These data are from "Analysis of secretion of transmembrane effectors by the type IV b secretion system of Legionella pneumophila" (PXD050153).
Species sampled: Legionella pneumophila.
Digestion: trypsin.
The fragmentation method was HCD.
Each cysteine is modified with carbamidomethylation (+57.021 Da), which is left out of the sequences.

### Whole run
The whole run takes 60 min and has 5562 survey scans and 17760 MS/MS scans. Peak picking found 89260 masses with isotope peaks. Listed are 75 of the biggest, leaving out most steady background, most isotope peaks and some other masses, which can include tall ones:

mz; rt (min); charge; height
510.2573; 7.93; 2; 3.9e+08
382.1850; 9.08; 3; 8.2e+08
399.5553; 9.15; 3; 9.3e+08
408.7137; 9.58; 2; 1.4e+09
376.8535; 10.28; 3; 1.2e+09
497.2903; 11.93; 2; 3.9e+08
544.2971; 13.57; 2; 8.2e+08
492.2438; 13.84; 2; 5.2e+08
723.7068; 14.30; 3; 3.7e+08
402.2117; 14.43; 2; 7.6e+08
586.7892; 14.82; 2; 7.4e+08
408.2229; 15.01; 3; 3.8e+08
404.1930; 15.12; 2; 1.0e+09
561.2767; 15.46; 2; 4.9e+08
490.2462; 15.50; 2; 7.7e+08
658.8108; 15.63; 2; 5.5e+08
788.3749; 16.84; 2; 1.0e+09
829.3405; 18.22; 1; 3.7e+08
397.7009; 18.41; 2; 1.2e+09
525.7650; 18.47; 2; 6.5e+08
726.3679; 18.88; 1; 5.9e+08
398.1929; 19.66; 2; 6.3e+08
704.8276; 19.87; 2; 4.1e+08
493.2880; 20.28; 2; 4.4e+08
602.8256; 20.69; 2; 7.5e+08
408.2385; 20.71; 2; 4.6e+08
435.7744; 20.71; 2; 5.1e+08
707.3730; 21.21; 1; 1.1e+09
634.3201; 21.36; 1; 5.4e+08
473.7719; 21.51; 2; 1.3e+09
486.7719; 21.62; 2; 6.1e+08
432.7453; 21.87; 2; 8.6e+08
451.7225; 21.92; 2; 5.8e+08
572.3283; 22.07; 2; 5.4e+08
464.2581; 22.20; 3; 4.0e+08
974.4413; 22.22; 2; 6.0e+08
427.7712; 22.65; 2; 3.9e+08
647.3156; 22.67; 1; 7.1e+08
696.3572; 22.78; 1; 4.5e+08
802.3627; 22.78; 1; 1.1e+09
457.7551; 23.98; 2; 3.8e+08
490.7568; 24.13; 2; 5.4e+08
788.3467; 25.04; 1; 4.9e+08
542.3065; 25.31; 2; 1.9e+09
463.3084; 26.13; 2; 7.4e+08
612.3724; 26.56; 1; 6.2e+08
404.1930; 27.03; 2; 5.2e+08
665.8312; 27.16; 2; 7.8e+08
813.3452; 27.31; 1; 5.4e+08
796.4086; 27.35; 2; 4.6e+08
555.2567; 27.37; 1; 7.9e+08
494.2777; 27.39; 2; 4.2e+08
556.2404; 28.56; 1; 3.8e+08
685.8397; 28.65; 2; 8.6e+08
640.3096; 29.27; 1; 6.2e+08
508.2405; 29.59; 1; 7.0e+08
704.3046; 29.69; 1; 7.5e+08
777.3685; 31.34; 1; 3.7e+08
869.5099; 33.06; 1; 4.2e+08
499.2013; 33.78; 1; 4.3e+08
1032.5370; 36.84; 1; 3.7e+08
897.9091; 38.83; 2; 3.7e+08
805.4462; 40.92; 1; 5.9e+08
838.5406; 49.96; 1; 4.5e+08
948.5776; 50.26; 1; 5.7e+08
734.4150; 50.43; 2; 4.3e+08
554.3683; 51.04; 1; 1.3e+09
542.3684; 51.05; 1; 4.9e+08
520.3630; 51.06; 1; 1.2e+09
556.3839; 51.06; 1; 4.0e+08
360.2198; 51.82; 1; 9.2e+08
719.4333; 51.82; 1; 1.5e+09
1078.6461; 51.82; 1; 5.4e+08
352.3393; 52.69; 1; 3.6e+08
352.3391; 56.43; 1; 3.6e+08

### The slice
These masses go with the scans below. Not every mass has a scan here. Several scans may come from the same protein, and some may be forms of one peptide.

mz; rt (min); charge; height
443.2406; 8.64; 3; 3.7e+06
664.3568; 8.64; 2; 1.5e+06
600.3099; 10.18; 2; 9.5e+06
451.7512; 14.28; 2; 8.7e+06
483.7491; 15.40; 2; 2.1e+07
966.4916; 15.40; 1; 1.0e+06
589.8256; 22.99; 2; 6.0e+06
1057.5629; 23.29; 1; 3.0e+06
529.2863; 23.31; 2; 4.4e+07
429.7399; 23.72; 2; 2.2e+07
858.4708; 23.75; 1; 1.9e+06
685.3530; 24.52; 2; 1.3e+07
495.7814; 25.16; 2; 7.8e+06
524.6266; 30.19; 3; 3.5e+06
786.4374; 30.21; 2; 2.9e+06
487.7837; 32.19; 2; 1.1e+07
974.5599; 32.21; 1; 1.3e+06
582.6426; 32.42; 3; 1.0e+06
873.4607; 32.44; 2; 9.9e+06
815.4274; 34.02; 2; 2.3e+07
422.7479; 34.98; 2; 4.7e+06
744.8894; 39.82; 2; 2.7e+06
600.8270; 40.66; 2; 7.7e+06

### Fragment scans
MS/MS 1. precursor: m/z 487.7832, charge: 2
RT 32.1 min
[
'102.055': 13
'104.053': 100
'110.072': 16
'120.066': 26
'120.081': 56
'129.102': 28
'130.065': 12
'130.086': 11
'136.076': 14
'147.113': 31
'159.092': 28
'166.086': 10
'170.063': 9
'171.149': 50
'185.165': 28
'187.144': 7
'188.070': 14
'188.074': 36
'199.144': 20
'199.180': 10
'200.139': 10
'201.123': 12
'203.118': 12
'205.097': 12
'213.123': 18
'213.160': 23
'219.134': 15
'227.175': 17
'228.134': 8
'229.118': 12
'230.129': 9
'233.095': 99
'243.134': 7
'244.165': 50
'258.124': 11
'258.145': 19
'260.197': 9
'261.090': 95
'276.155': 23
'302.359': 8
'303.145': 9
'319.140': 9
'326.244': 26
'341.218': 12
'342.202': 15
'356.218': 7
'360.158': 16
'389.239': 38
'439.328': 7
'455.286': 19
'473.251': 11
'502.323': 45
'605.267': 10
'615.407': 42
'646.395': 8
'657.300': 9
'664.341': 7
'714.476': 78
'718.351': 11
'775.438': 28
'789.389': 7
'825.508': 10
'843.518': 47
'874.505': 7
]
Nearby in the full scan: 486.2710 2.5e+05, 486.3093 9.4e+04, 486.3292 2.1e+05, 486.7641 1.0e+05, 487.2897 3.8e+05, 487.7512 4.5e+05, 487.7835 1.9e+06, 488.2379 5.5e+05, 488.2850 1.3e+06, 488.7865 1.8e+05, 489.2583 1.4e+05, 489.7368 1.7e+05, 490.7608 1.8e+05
Interpretation: MEVILLEK
Posterior probability: 99%
Peak labels:
y1 147.113
y2 276.155
y3 389.239
y4 502.323
y5 615.407
y6 714.476
y7 843.518
b2 261.090
b3 360.158
y1-18 129.102
y1-17 130.086
y2-18 258.145
y7-18 825.508
a2 233.095
int(VI-28) 185.165
int(IL-28) 199.180
int(EV-28) 201.123
int(VI) 213.160
int(IL) 227.175
int(EV) 229.118
int(LE) 243.134
int(VIL) 326.244
int(EVI) 342.202
int(LLE) 356.218
int(VILL) 439.328
int(EVIL) 455.286
immonium E 102.055
immonium M 104.053

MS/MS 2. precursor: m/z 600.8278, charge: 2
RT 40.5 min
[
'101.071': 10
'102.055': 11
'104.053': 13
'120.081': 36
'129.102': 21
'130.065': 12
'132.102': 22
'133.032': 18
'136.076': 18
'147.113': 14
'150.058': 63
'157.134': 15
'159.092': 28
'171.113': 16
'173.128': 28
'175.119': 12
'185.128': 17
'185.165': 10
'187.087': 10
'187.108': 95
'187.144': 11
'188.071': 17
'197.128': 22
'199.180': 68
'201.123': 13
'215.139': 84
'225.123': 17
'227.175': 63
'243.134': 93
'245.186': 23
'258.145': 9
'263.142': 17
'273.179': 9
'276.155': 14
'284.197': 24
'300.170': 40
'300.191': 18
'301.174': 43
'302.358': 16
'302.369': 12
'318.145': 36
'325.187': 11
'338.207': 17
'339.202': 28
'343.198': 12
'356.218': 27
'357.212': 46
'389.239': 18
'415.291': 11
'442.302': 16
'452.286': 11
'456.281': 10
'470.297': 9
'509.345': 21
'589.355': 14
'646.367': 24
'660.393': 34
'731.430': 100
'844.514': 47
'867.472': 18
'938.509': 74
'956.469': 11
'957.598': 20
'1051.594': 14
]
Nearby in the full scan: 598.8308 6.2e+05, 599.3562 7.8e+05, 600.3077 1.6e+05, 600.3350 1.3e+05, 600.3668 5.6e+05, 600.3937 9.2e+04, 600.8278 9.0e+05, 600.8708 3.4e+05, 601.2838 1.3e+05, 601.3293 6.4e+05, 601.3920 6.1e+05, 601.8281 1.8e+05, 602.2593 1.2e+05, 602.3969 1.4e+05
Interpretation: KPVAIWGDALM
Posterior probability: 65%
Peak labels:
y1 150.058
y2 263.142
b5 509.345
b8 867.472
b9 938.509
b10 1051.594
immonium M 104.053
immonium W 159.092

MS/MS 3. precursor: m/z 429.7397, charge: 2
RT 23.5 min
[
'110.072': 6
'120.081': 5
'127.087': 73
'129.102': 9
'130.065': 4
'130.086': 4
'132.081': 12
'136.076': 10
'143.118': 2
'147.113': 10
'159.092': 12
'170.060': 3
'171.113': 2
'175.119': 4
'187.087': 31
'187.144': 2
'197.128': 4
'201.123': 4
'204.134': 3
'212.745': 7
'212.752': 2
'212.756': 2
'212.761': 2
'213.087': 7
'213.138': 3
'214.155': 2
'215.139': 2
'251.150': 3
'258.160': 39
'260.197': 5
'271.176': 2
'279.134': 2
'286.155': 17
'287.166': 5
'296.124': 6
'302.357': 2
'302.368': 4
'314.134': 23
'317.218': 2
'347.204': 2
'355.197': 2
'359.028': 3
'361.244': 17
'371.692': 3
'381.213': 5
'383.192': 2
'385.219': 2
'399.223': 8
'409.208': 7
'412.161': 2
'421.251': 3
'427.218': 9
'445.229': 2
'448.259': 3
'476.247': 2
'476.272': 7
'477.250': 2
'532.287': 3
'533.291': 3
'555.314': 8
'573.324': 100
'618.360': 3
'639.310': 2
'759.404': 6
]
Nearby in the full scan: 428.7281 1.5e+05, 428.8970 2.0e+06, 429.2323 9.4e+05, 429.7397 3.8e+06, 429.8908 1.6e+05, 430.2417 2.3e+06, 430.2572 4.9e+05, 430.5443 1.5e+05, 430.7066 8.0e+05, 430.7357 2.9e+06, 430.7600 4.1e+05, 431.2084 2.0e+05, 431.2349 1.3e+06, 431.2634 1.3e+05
Interpretation: VWPDTLK
Posterior probability: 98%
Peak labels:
y1 147.113
y2 260.197
y3 361.244
y4 476.272
y5 573.324
y5^2 287.166
y6 759.404
b2 286.155
y1-18 129.102
y1-17 130.086
y5-18 555.314
y6-17^2 371.692
a2 258.160
int(TL-28) 187.144
int(TL-18) 197.128
int(PD) 213.087
int(TL) 215.139
int(PDT-18) 296.124
int(PDT) 314.134
int(PDTL) 427.218
immonium W 159.092
Apparently also in the isolation window: RVEFIYEATR [z=3] - y1 175.119, y3 347.204, b3 385.219, y4 476.247, b4 532.287, y5 639.310

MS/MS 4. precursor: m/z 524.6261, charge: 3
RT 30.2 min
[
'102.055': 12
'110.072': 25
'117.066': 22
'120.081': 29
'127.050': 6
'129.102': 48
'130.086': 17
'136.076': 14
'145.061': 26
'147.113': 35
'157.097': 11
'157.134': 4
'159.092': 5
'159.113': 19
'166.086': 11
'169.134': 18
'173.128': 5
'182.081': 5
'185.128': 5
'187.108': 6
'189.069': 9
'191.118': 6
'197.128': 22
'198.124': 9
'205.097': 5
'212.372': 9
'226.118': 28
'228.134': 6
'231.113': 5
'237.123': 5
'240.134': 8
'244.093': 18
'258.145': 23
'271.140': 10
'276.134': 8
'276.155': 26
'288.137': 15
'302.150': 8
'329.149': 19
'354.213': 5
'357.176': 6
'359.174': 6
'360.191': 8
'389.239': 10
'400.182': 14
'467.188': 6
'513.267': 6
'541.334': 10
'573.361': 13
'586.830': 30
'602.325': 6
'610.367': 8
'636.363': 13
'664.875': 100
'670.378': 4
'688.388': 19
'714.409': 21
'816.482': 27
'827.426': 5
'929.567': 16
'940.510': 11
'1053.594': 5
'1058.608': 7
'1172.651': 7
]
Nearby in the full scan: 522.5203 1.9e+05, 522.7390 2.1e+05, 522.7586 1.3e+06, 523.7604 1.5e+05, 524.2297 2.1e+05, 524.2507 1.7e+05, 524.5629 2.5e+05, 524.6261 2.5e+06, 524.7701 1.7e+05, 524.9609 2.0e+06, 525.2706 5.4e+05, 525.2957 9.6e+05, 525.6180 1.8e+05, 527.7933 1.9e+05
Interpretation: GSVGVNEIKDALIEK
Posterior probability: 99%
Peak labels:
y1 147.113
y2 276.155
y3 389.239
y5 573.361
y6 688.388
y7 816.482
y8 929.567
y9 1058.608
y10 1172.651
y10^2 586.830
y11^2 636.363
y12^2 664.875
y13^2 714.409
b2 145.061
y1-18 129.102
y1-17 130.086
y2-18 258.145
y6-18 670.378
b2-18 127.050
b3-18 226.118
a2 117.066
int(VG) 157.097
int(AL-28) 157.134
int(SV-28) 159.113
int(AL) 185.128
int(SV) 187.108
int(NE) 244.093
int(GVN) 271.140
int(NEI) 357.176
int(GVNE) 400.182
immonium E 102.055

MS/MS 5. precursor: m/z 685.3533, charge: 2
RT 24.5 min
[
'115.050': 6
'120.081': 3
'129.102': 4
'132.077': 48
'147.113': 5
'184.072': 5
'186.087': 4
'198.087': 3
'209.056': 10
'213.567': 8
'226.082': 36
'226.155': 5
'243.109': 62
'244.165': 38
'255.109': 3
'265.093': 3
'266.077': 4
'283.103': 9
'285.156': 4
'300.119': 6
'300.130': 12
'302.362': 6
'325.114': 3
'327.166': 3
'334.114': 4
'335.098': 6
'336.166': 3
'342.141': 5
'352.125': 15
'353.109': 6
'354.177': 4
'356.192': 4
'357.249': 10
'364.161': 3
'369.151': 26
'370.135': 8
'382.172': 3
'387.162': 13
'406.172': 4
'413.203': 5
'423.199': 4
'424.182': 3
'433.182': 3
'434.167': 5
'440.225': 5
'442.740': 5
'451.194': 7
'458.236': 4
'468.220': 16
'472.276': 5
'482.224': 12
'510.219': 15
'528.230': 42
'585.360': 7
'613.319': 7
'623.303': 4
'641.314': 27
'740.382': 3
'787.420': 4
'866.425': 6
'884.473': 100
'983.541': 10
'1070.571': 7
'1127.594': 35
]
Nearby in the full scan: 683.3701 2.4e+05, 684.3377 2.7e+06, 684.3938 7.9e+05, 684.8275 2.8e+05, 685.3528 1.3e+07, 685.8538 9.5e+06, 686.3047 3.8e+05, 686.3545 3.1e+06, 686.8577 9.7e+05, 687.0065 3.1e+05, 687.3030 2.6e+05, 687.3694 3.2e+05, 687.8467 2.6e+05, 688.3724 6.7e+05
Interpretation: NQGSVPSDLDIPK
Posterior probability: 99%
Peak labels:
y1 147.113
y2 244.165
y3 357.249
y4 472.276
y5 585.360
y7 787.420
y8 884.473
y8^2 442.740
y9 983.541
y10 1070.571
y11 1127.594
b2 243.109
b3 300.130
b4 387.162
y1-18 129.102
y2-18 226.155
b2-17 226.082
b3-17 283.103
b4-18 369.151
b4-17 370.135
b5-18 468.220
int(QG) 186.087
int(PSD) 300.119
int(PSDL) 413.203
int(PSDLD) 528.230
int(PSDLDI) 641.314

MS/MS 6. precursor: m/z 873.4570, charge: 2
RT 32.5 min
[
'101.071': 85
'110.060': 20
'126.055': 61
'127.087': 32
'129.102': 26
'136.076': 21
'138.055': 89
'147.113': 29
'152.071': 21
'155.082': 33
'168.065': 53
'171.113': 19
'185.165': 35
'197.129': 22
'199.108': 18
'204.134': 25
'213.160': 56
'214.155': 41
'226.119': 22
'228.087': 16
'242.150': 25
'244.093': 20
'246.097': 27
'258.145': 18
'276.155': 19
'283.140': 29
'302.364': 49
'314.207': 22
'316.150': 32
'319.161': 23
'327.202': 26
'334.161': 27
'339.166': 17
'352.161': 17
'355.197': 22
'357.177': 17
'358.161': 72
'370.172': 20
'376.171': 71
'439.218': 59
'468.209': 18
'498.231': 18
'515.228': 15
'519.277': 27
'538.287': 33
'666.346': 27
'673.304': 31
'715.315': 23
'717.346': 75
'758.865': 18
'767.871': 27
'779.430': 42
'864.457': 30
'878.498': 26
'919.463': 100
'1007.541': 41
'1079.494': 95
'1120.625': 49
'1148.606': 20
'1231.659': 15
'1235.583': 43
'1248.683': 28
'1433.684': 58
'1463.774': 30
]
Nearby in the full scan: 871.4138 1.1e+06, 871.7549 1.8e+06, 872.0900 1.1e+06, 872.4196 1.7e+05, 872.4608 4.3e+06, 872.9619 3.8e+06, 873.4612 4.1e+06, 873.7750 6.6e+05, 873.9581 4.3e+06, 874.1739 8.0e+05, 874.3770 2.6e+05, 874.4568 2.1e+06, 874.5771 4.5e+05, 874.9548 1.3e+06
Interpretation: GPQSQQLEVLQVYEK
Posterior probability: 99%
Peak labels:
y1 147.113
y2 276.155
y3 439.218
y4 538.287
y5 666.346
y6 779.430
y7 878.498
y8 1007.541
y9 1120.625
y10 1248.683
y12 1463.774
b2 155.082
b3 283.140
b4 370.172
b5 498.231
y1-18 129.102
y2-18 258.145
y10-17 1231.659
b4-18 352.161
a2 127.087
p-18^2 864.457
immonium Q 101.071
immonium Y 136.076

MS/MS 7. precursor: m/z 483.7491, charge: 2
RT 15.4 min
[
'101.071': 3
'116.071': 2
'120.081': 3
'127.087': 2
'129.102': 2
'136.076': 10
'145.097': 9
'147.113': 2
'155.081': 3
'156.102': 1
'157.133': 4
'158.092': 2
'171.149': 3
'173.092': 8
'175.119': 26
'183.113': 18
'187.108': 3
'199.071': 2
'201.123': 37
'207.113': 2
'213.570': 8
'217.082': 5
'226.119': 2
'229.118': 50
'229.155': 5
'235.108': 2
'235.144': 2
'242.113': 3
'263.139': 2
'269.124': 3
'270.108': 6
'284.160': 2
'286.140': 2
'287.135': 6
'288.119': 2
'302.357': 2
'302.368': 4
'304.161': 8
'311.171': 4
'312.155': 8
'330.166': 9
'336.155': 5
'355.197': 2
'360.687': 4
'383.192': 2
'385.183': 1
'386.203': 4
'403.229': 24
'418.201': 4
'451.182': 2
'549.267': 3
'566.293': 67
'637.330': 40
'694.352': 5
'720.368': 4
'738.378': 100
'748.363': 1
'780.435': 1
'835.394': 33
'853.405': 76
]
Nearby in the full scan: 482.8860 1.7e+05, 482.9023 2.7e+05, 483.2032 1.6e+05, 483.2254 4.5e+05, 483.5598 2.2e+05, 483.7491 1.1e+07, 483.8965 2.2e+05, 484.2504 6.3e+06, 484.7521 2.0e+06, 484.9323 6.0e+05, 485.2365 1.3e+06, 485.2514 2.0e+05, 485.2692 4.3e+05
Interpretation: IDTAYVER
Posterior probability: 99%
Peak labels:
y1 175.119
y2 304.161
y3 403.229
y4 566.293
y5 637.330
y6 738.378
y7 853.405
b2 229.118
b3 330.166
y1-17 158.092
y2-17 287.135
y3-17 386.203
y4-17 549.267
y6-18 720.368
y6-18^2 360.687
y7-18 835.394
y7-18^2 418.201
b3-18 312.155
b4-18 383.192
a2 201.123
int(TA-28) 145.097
int(TA-18) 155.081
int(TA) 173.092
int(DT-18) 199.071
int(AY-28) 207.113
int(DT) 217.082
int(AY) 235.108
int(YV-28) 235.144
int(YV) 263.139
int(DTA-18) 270.108
int(DTA) 288.119
int(TAY) 336.155
int(DTAY) 451.182
immonium Y 136.076

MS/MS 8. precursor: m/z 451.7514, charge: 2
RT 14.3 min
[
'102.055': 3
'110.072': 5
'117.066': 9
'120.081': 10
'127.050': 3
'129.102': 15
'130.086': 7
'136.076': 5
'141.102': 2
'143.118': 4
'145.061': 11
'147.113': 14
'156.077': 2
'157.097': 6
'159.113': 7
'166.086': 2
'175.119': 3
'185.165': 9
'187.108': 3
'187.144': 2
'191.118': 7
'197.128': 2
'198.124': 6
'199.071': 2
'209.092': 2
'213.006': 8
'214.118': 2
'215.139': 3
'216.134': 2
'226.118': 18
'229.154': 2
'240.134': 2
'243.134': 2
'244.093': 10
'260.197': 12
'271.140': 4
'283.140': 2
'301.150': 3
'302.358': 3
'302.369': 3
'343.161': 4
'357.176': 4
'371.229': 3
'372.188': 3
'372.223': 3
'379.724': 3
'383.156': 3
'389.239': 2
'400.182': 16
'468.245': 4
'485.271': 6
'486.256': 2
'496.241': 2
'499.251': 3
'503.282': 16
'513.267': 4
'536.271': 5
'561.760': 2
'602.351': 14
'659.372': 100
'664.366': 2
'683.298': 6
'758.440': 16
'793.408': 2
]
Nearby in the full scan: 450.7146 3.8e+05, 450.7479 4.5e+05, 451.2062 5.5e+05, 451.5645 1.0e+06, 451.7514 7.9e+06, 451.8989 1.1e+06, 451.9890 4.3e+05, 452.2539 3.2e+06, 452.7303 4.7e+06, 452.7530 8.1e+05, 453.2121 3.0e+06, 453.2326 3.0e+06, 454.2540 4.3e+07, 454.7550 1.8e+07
Relative to scan 4, the neutral mass is about 669.37 Da lighter. The peaks in common include scan 4's b2 and y1. Moved by the same mass, divided by the ion's charge: that scan's y8 to 260.197 (y2 here), y9 to 389.239 (y3 here), y10 to 503.282 (y4 here), y13^2 to 379.724 (y7^2 here).
Interpretation: GSVGVNEIK
Posterior probability: 99%
Peak labels:
y1 147.113
y2 260.197
y3 389.239
y4 503.282
y5 602.351
y6 659.372
y7 758.440
y7^2 379.724
b2 145.061
b4 301.150
y1-18 129.102
y1-17 130.086
y3-18 371.229
y4-18 485.271
y4-17 486.256
b2-18 127.050
b3-18 226.118
b4-18 283.140
a2 117.066
a3 216.134
int(VG) 157.097
int(SV-28) 159.113
int(SV) 187.108
int(VN) 214.118
int(EI-28) 215.139
int(EI) 243.134
int(NE) 244.093
int(GVN) 271.140
int(VNE) 343.161
int(NEI) 357.176
int(GVNE) 400.182
immonium E 102.055

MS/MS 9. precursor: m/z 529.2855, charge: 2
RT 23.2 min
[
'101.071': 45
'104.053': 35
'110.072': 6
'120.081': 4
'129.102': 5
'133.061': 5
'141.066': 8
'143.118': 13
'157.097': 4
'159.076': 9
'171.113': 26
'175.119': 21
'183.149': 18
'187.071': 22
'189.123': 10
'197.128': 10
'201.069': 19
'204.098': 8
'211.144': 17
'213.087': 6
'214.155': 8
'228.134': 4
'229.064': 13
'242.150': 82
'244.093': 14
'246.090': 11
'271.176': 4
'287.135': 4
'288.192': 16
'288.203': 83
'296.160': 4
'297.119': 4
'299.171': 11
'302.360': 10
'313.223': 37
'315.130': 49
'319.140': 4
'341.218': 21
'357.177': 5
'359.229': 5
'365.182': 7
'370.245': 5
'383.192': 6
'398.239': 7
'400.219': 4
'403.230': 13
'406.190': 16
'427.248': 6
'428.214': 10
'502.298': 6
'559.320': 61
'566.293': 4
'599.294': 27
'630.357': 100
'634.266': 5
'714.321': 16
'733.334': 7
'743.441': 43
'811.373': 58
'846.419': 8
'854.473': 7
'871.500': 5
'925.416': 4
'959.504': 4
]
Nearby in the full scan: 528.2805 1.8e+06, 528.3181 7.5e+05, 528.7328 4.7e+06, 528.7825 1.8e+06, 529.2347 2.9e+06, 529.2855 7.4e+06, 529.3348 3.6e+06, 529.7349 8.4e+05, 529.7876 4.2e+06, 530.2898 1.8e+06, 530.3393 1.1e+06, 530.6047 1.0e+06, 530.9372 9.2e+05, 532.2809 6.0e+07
Interpretation: ADQLAGVDLR
Posterior probability: 99%
Peak labels:
y1 175.119
y2 288.203
y3 403.230
y4 502.298
y5 559.320
y6 630.357
y7 743.441
y8 871.500
b2 187.071
b3 315.130
b4 428.214
y2-17 271.176
y8-17 854.473
y8-18^2 427.248
b3-18 297.119
a2 159.076
a3 287.135
a4 400.219
int(GV-28) 129.102
int(GV) 157.097
int(QL-28) 214.155
int(AGV) 228.134
int(QL) 242.150
int(DQ) 244.093
int(LAGV) 341.218
int(DQL) 357.177
immonium Q 101.071

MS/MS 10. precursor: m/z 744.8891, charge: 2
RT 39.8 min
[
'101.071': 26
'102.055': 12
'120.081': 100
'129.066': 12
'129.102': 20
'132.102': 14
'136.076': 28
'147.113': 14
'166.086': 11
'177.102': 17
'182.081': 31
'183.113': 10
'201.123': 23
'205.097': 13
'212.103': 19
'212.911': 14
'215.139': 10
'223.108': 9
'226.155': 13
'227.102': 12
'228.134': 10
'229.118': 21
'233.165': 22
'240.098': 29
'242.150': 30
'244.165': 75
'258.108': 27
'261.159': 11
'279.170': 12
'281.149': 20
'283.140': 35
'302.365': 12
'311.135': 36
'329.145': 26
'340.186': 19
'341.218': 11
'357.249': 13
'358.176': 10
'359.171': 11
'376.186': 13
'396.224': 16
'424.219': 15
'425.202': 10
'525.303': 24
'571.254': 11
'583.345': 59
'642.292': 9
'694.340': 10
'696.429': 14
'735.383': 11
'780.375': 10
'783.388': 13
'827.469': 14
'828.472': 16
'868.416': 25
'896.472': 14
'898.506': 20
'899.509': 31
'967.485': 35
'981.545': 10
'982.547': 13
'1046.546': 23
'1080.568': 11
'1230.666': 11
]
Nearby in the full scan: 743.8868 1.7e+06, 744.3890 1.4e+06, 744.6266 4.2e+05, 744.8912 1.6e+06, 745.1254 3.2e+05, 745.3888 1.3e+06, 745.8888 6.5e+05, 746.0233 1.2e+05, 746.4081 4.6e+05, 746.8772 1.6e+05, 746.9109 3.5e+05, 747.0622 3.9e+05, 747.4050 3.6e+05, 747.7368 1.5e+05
Relative to scan 6, the neutral mass is about 257.14 Da lighter. Shared peaks include that scan's b3. Moved by the same mass: that scan's y3 to 182.081 (y1 here), y4 to 281.149 (y2 here).
Interpretation: GPQSQQLEVLQVY
Posterior probability: 85%
Peak labels:
y1 182.081
y2 281.149
b3 283.140
b8 868.416
b9 967.485
b10 1080.568
immonium Q 101.071
immonium E 102.055
immonium Y 136.076

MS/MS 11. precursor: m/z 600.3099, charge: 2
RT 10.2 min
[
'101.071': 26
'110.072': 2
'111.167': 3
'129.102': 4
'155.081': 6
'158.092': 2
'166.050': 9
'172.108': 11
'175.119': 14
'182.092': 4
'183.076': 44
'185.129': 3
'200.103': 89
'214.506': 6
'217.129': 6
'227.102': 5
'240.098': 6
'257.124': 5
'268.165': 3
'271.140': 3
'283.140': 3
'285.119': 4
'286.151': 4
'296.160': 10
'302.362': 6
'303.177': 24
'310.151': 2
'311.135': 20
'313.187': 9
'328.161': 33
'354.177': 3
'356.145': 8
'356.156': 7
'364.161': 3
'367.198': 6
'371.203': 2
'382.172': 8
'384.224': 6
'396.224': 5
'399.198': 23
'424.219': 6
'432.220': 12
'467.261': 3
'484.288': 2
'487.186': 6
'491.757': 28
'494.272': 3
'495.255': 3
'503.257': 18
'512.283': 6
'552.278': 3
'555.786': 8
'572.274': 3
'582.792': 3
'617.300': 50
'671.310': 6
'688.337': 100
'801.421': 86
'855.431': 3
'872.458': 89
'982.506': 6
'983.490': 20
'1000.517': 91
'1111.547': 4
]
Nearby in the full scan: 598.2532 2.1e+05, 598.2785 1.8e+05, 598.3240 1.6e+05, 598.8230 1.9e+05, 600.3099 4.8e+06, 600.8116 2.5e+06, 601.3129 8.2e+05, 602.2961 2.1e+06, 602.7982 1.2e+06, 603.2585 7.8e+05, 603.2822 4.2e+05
Interpretation: AQQALANAEQR
Posterior probability: 99%
Peak labels:
y1 175.119
y2 303.177
y3 432.220
y4 503.257
y5 617.300
y6 688.337
y7 801.421
y8 872.458
y9 1000.517
b2 200.103
b3 328.161
b4 399.198
b5 512.283
y1-17 158.092
y2-17 286.151
y6-17 671.310
y8-17 855.431
y9-18 982.506
y9-17 983.490
y9-18^2 491.757
y10-17 1111.547
y10-18^2 555.786
b2-18 182.092
b2-17 183.076
b3-18 310.151
b3-17 311.135
b4-17 382.172
b5-18 494.272
b5-17 495.255
a2 172.108
a4 371.203
a5 484.288
int(AL) 185.129
int(QQ) 257.124
int(QAL) 313.187
int(QALA) 384.224
immonium Q 101.071

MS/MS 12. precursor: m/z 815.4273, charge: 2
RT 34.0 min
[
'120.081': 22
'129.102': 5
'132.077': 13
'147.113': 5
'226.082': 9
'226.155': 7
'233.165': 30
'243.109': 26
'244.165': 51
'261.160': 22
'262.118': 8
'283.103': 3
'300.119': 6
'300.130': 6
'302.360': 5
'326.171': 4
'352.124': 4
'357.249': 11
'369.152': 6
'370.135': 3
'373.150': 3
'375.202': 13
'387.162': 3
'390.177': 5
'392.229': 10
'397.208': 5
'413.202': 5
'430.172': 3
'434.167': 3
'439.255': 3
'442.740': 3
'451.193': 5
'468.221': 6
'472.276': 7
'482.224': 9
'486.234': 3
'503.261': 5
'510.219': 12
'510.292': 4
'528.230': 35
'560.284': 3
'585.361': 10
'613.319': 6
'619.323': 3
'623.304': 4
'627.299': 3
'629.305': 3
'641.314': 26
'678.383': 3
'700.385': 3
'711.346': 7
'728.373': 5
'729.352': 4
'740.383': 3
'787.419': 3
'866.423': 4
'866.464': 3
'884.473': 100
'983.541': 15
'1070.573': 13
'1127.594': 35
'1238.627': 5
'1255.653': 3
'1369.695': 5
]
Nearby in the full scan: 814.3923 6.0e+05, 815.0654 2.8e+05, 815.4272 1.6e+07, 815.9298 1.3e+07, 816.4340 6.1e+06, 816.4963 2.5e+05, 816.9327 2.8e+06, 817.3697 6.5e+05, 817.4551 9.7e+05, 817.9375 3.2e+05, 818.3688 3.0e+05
Compared with scan 5, the neutral mass is about 260.15 Da heavier. The peaks in common include scan 5's y4, y5, y7, y8, y8^2, y9, y10 and y11. Moved by the same mass: that scan's b2 to 503.261 (b4 here), b3 to 560.284 (b5 here).
Interpretation: LFNQGSVPSDLDIPK
Posterior probability: 99%
Peak labels:
y1 147.113
y2 244.165
y3 357.249
y4 472.276
y5 585.361
y6 700.385
y7 787.419
y8 884.473
y8^2 442.740
y9 983.541
y10 1070.573
y11 1127.594
y12 1255.653
y13 1369.695
b2 261.160
b3 375.202
b4 503.261
b5 560.284
y1-18 129.102
y2-18 226.155
y8-18 866.464
y12-17 1238.627
y12-18^2 619.323
b4-17 486.234
b6-18 629.305
b7-18 728.373
b7-17 729.352
a2 233.165
int(NQ) 243.109
int(FN) 262.118
int(PSD) 300.119
int(NQG) 300.130
int(DIP) 326.171
int(NQGS) 387.162
int(FNQ) 390.177
int(PSDL) 413.202
int(LDIP) 439.255
int(PSDLD) 528.230
int(PSDLDI) 641.314
immonium F 120.081

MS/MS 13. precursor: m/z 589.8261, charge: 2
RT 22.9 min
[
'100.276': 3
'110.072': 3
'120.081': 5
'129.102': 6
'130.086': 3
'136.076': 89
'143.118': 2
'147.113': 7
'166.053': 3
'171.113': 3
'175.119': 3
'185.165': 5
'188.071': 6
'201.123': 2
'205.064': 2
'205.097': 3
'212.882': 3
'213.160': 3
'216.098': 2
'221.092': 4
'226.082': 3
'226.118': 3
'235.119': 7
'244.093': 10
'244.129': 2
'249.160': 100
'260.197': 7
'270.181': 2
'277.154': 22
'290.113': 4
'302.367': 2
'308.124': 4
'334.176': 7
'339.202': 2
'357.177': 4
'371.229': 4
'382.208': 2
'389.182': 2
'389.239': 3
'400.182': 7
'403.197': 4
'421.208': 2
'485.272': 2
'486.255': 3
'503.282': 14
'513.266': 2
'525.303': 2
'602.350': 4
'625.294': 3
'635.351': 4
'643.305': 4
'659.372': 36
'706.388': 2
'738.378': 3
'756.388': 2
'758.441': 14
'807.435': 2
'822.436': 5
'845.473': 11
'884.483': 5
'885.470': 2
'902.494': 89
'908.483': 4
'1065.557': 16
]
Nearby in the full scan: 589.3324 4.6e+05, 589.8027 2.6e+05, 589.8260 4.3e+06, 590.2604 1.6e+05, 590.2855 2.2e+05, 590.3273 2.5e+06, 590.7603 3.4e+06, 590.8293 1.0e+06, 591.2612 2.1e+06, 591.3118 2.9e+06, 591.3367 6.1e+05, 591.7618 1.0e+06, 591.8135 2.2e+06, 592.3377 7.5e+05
Against scan 8, the neutral mass is about 276.15 Da heavier. Shared peaks include that scan's y1, y2, y3, y4, y5, y6 and y7. Moved by the same mass: that scan's b2 to 421.208 (b4 here).
Interpretation: LYGSVGVNEIK
Posterior probability: 99%
Peak labels:
y1 147.113
y2 260.197
y3 389.239
y4 503.282
y5 602.350
y6 659.372
y7 758.441
y8 845.473
y9 902.494
y10 1065.557
b2 277.154
b3 334.176
b4 421.208
y1-18 129.102
y1-17 130.086
y3-18 371.229
y4-18 485.272
y4-17 486.255
y9-18 884.483
y9-17 885.470
b4-18 403.197
a2 249.160
int(NE-28) 216.098
int(YG) 221.092
int(NE-18) 226.082
int(GSV-18) 226.118
int(NE) 244.093
int(GSV) 244.129
int(YGS-18) 290.113
int(YGS) 308.124
int(NEI) 357.177
int(GVNE) 400.182
immonium Y 136.076

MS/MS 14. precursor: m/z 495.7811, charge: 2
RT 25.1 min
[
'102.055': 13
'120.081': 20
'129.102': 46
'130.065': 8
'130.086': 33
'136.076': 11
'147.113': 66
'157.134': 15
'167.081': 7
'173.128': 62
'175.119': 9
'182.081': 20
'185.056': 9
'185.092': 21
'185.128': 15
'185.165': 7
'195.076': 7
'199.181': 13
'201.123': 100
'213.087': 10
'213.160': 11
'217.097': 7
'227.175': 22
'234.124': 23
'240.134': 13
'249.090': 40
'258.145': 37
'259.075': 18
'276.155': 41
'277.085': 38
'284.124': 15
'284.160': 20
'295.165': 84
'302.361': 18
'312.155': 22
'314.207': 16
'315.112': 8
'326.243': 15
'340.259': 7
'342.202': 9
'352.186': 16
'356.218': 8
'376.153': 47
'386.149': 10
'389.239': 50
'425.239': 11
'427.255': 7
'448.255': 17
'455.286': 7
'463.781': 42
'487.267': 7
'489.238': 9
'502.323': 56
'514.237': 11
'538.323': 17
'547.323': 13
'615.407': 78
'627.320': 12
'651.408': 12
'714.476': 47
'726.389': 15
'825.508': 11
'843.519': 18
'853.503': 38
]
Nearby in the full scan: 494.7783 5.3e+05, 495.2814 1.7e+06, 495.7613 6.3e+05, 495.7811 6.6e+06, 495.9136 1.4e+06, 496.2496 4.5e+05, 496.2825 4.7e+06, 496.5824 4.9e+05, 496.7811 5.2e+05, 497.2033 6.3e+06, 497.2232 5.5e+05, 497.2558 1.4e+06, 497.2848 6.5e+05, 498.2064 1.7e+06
Compared with scan 1, this peptide measures about 16.00 Da heavier. The peaks in common include scan 1's y1, y2, y3, y4, y5, y6 and y7. Moved by the same mass: scan 1's b2 to 277.085, b3 to 376.153.
Interpretation: M(ox)EVILLEK
Posterior probability: 99%
Peak labels:
y1 147.113
y2 276.155
y3 389.239
y4 502.323
y5 615.407
y6 714.476
y7 843.519
b2 277.085
b3 376.153
b4 489.238
y1-18 129.102
y1-17 130.086
y2-18 258.145
y7-18 825.508
b2-64 213.087
b2-18 259.075
b3-64 312.155
b4-64 425.239
b5-64 538.323
b6-64 651.408
a2 249.090
p-64^2 463.781
p-17^2 487.267
int(VIL) 326.243
int(ILL) 340.259
int(EVI) 342.202
int(LLE) 356.218
int(EVIL) 455.286
immonium E 102.055

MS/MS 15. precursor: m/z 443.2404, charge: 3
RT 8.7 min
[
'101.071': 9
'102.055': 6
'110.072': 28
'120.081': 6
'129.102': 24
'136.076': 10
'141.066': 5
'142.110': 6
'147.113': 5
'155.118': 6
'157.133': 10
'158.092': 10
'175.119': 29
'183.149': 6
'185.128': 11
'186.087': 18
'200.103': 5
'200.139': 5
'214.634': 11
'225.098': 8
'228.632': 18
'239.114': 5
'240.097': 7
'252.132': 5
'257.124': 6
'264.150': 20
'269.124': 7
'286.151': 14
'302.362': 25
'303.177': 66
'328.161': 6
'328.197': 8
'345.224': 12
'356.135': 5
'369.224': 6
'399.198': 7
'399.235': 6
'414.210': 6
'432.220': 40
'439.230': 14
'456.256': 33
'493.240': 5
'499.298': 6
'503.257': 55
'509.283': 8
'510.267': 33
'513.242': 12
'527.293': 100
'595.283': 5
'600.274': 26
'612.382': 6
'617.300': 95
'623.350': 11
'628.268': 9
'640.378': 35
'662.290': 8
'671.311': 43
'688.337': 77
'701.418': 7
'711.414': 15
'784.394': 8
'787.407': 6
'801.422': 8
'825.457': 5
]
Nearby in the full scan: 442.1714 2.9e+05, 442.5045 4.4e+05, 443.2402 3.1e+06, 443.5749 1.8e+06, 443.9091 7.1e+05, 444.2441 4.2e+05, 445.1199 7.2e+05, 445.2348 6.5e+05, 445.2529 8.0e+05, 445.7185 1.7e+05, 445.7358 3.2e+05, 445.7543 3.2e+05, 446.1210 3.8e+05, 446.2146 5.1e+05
Relative to scan 11, this peptide measures about 128.09 Da heavier. The peaks in common include that scan's y1, y2, y3, y4, y5, y6 and y7. Shifted by that mass: scan 11's b2 to 328.197 (b3 here), b3 to 456.256 (b4 here), b4 to 527.293 (b5 here), b5 to 640.378 (b6 here).
Interpretation: KAQQALANAEQR
Posterior probability: 99%
Peak labels:
y1 175.119
y2 303.177
y3 432.220
y4 503.257
y4^2 252.132
y5 617.300
y6 688.337
y7 801.422
b2 200.139
b3 328.197
b4 456.256
b4^2 228.632
b5 527.293
b5^2 264.150
b6 640.378
b7 711.414
b8 825.457
y1-17 158.092
y2-17 286.151
y3-18 414.210
y5-17 600.274
y6-17 671.311
y7-17 784.394
b4-17 439.230
b5-18 509.283
b5-17 510.267
b6-17 623.350
a5 499.298
a6 612.382
int(AL-28) 157.133
int(AL) 185.128
int(AN) 186.087
int(AQ) 200.103
int(QQ) 257.124
int(AQQ) 328.161
int(AQQA) 399.198
immonium Q 101.071
immonium E 102.055

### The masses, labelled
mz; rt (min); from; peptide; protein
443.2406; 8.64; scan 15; KAQQALANAEQR; rplI
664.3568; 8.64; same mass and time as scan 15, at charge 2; KAQQALANAEQR; rplI
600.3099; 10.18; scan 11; AQQALANAEQR; rplI
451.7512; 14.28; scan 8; GSVGVNEIK; rplI
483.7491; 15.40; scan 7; IDTAYVER; ftsQ
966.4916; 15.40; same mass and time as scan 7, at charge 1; IDTAYVER; ftsQ
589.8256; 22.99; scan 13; LYGSVGVNEIK; rplI
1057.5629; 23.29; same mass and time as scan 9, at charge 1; ADQLAGVDLR; ftsQ
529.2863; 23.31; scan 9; ADQLAGVDLR; ftsQ
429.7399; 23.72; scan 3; VWPDTLK; ftsQ
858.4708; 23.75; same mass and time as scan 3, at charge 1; VWPDTLK; ftsQ
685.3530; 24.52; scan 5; NQGSVPSDLDIPK; ftsQ
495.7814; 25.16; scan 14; M(ox)EVILLEK; rplI
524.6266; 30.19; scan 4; GSVGVNEIKDALIEK; rplI
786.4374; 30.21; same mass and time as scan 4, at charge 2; GSVGVNEIKDALIEK; rplI
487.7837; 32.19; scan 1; MEVILLEK; rplI
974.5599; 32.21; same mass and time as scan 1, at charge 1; MEVILLEK; rplI
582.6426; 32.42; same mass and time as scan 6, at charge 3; GPQSQQLEVLQVYEK; ftsQ
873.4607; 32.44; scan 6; GPQSQQLEVLQVYEK; ftsQ
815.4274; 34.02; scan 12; LFNQGSVPSDLDIPK; ftsQ
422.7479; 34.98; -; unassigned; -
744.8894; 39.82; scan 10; GPQSQQLEVLQVY; ftsQ
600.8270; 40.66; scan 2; KPVAIWGDALM (uncertain); ftsQ, if the peptide is right

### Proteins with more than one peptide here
- Scans 1, 4, 8, 11, 13, 14 and 15: 6 peptides of Large ribosomal subunit protein bL9 (rplI, Q5ZV51). These scans cover residues 1-8, 57-68 and 89-105 of its 149 residues.
- Scans 3, 5, 6, 7, 9, 10 and 12: 7 peptides of Cell division protein FtsQ (ftsQ, A0A2S6EV54). These scans cover residues 88-102, 125-139, 142-156 and 215-224 of its 239 residues. Scan 2 may belong here too.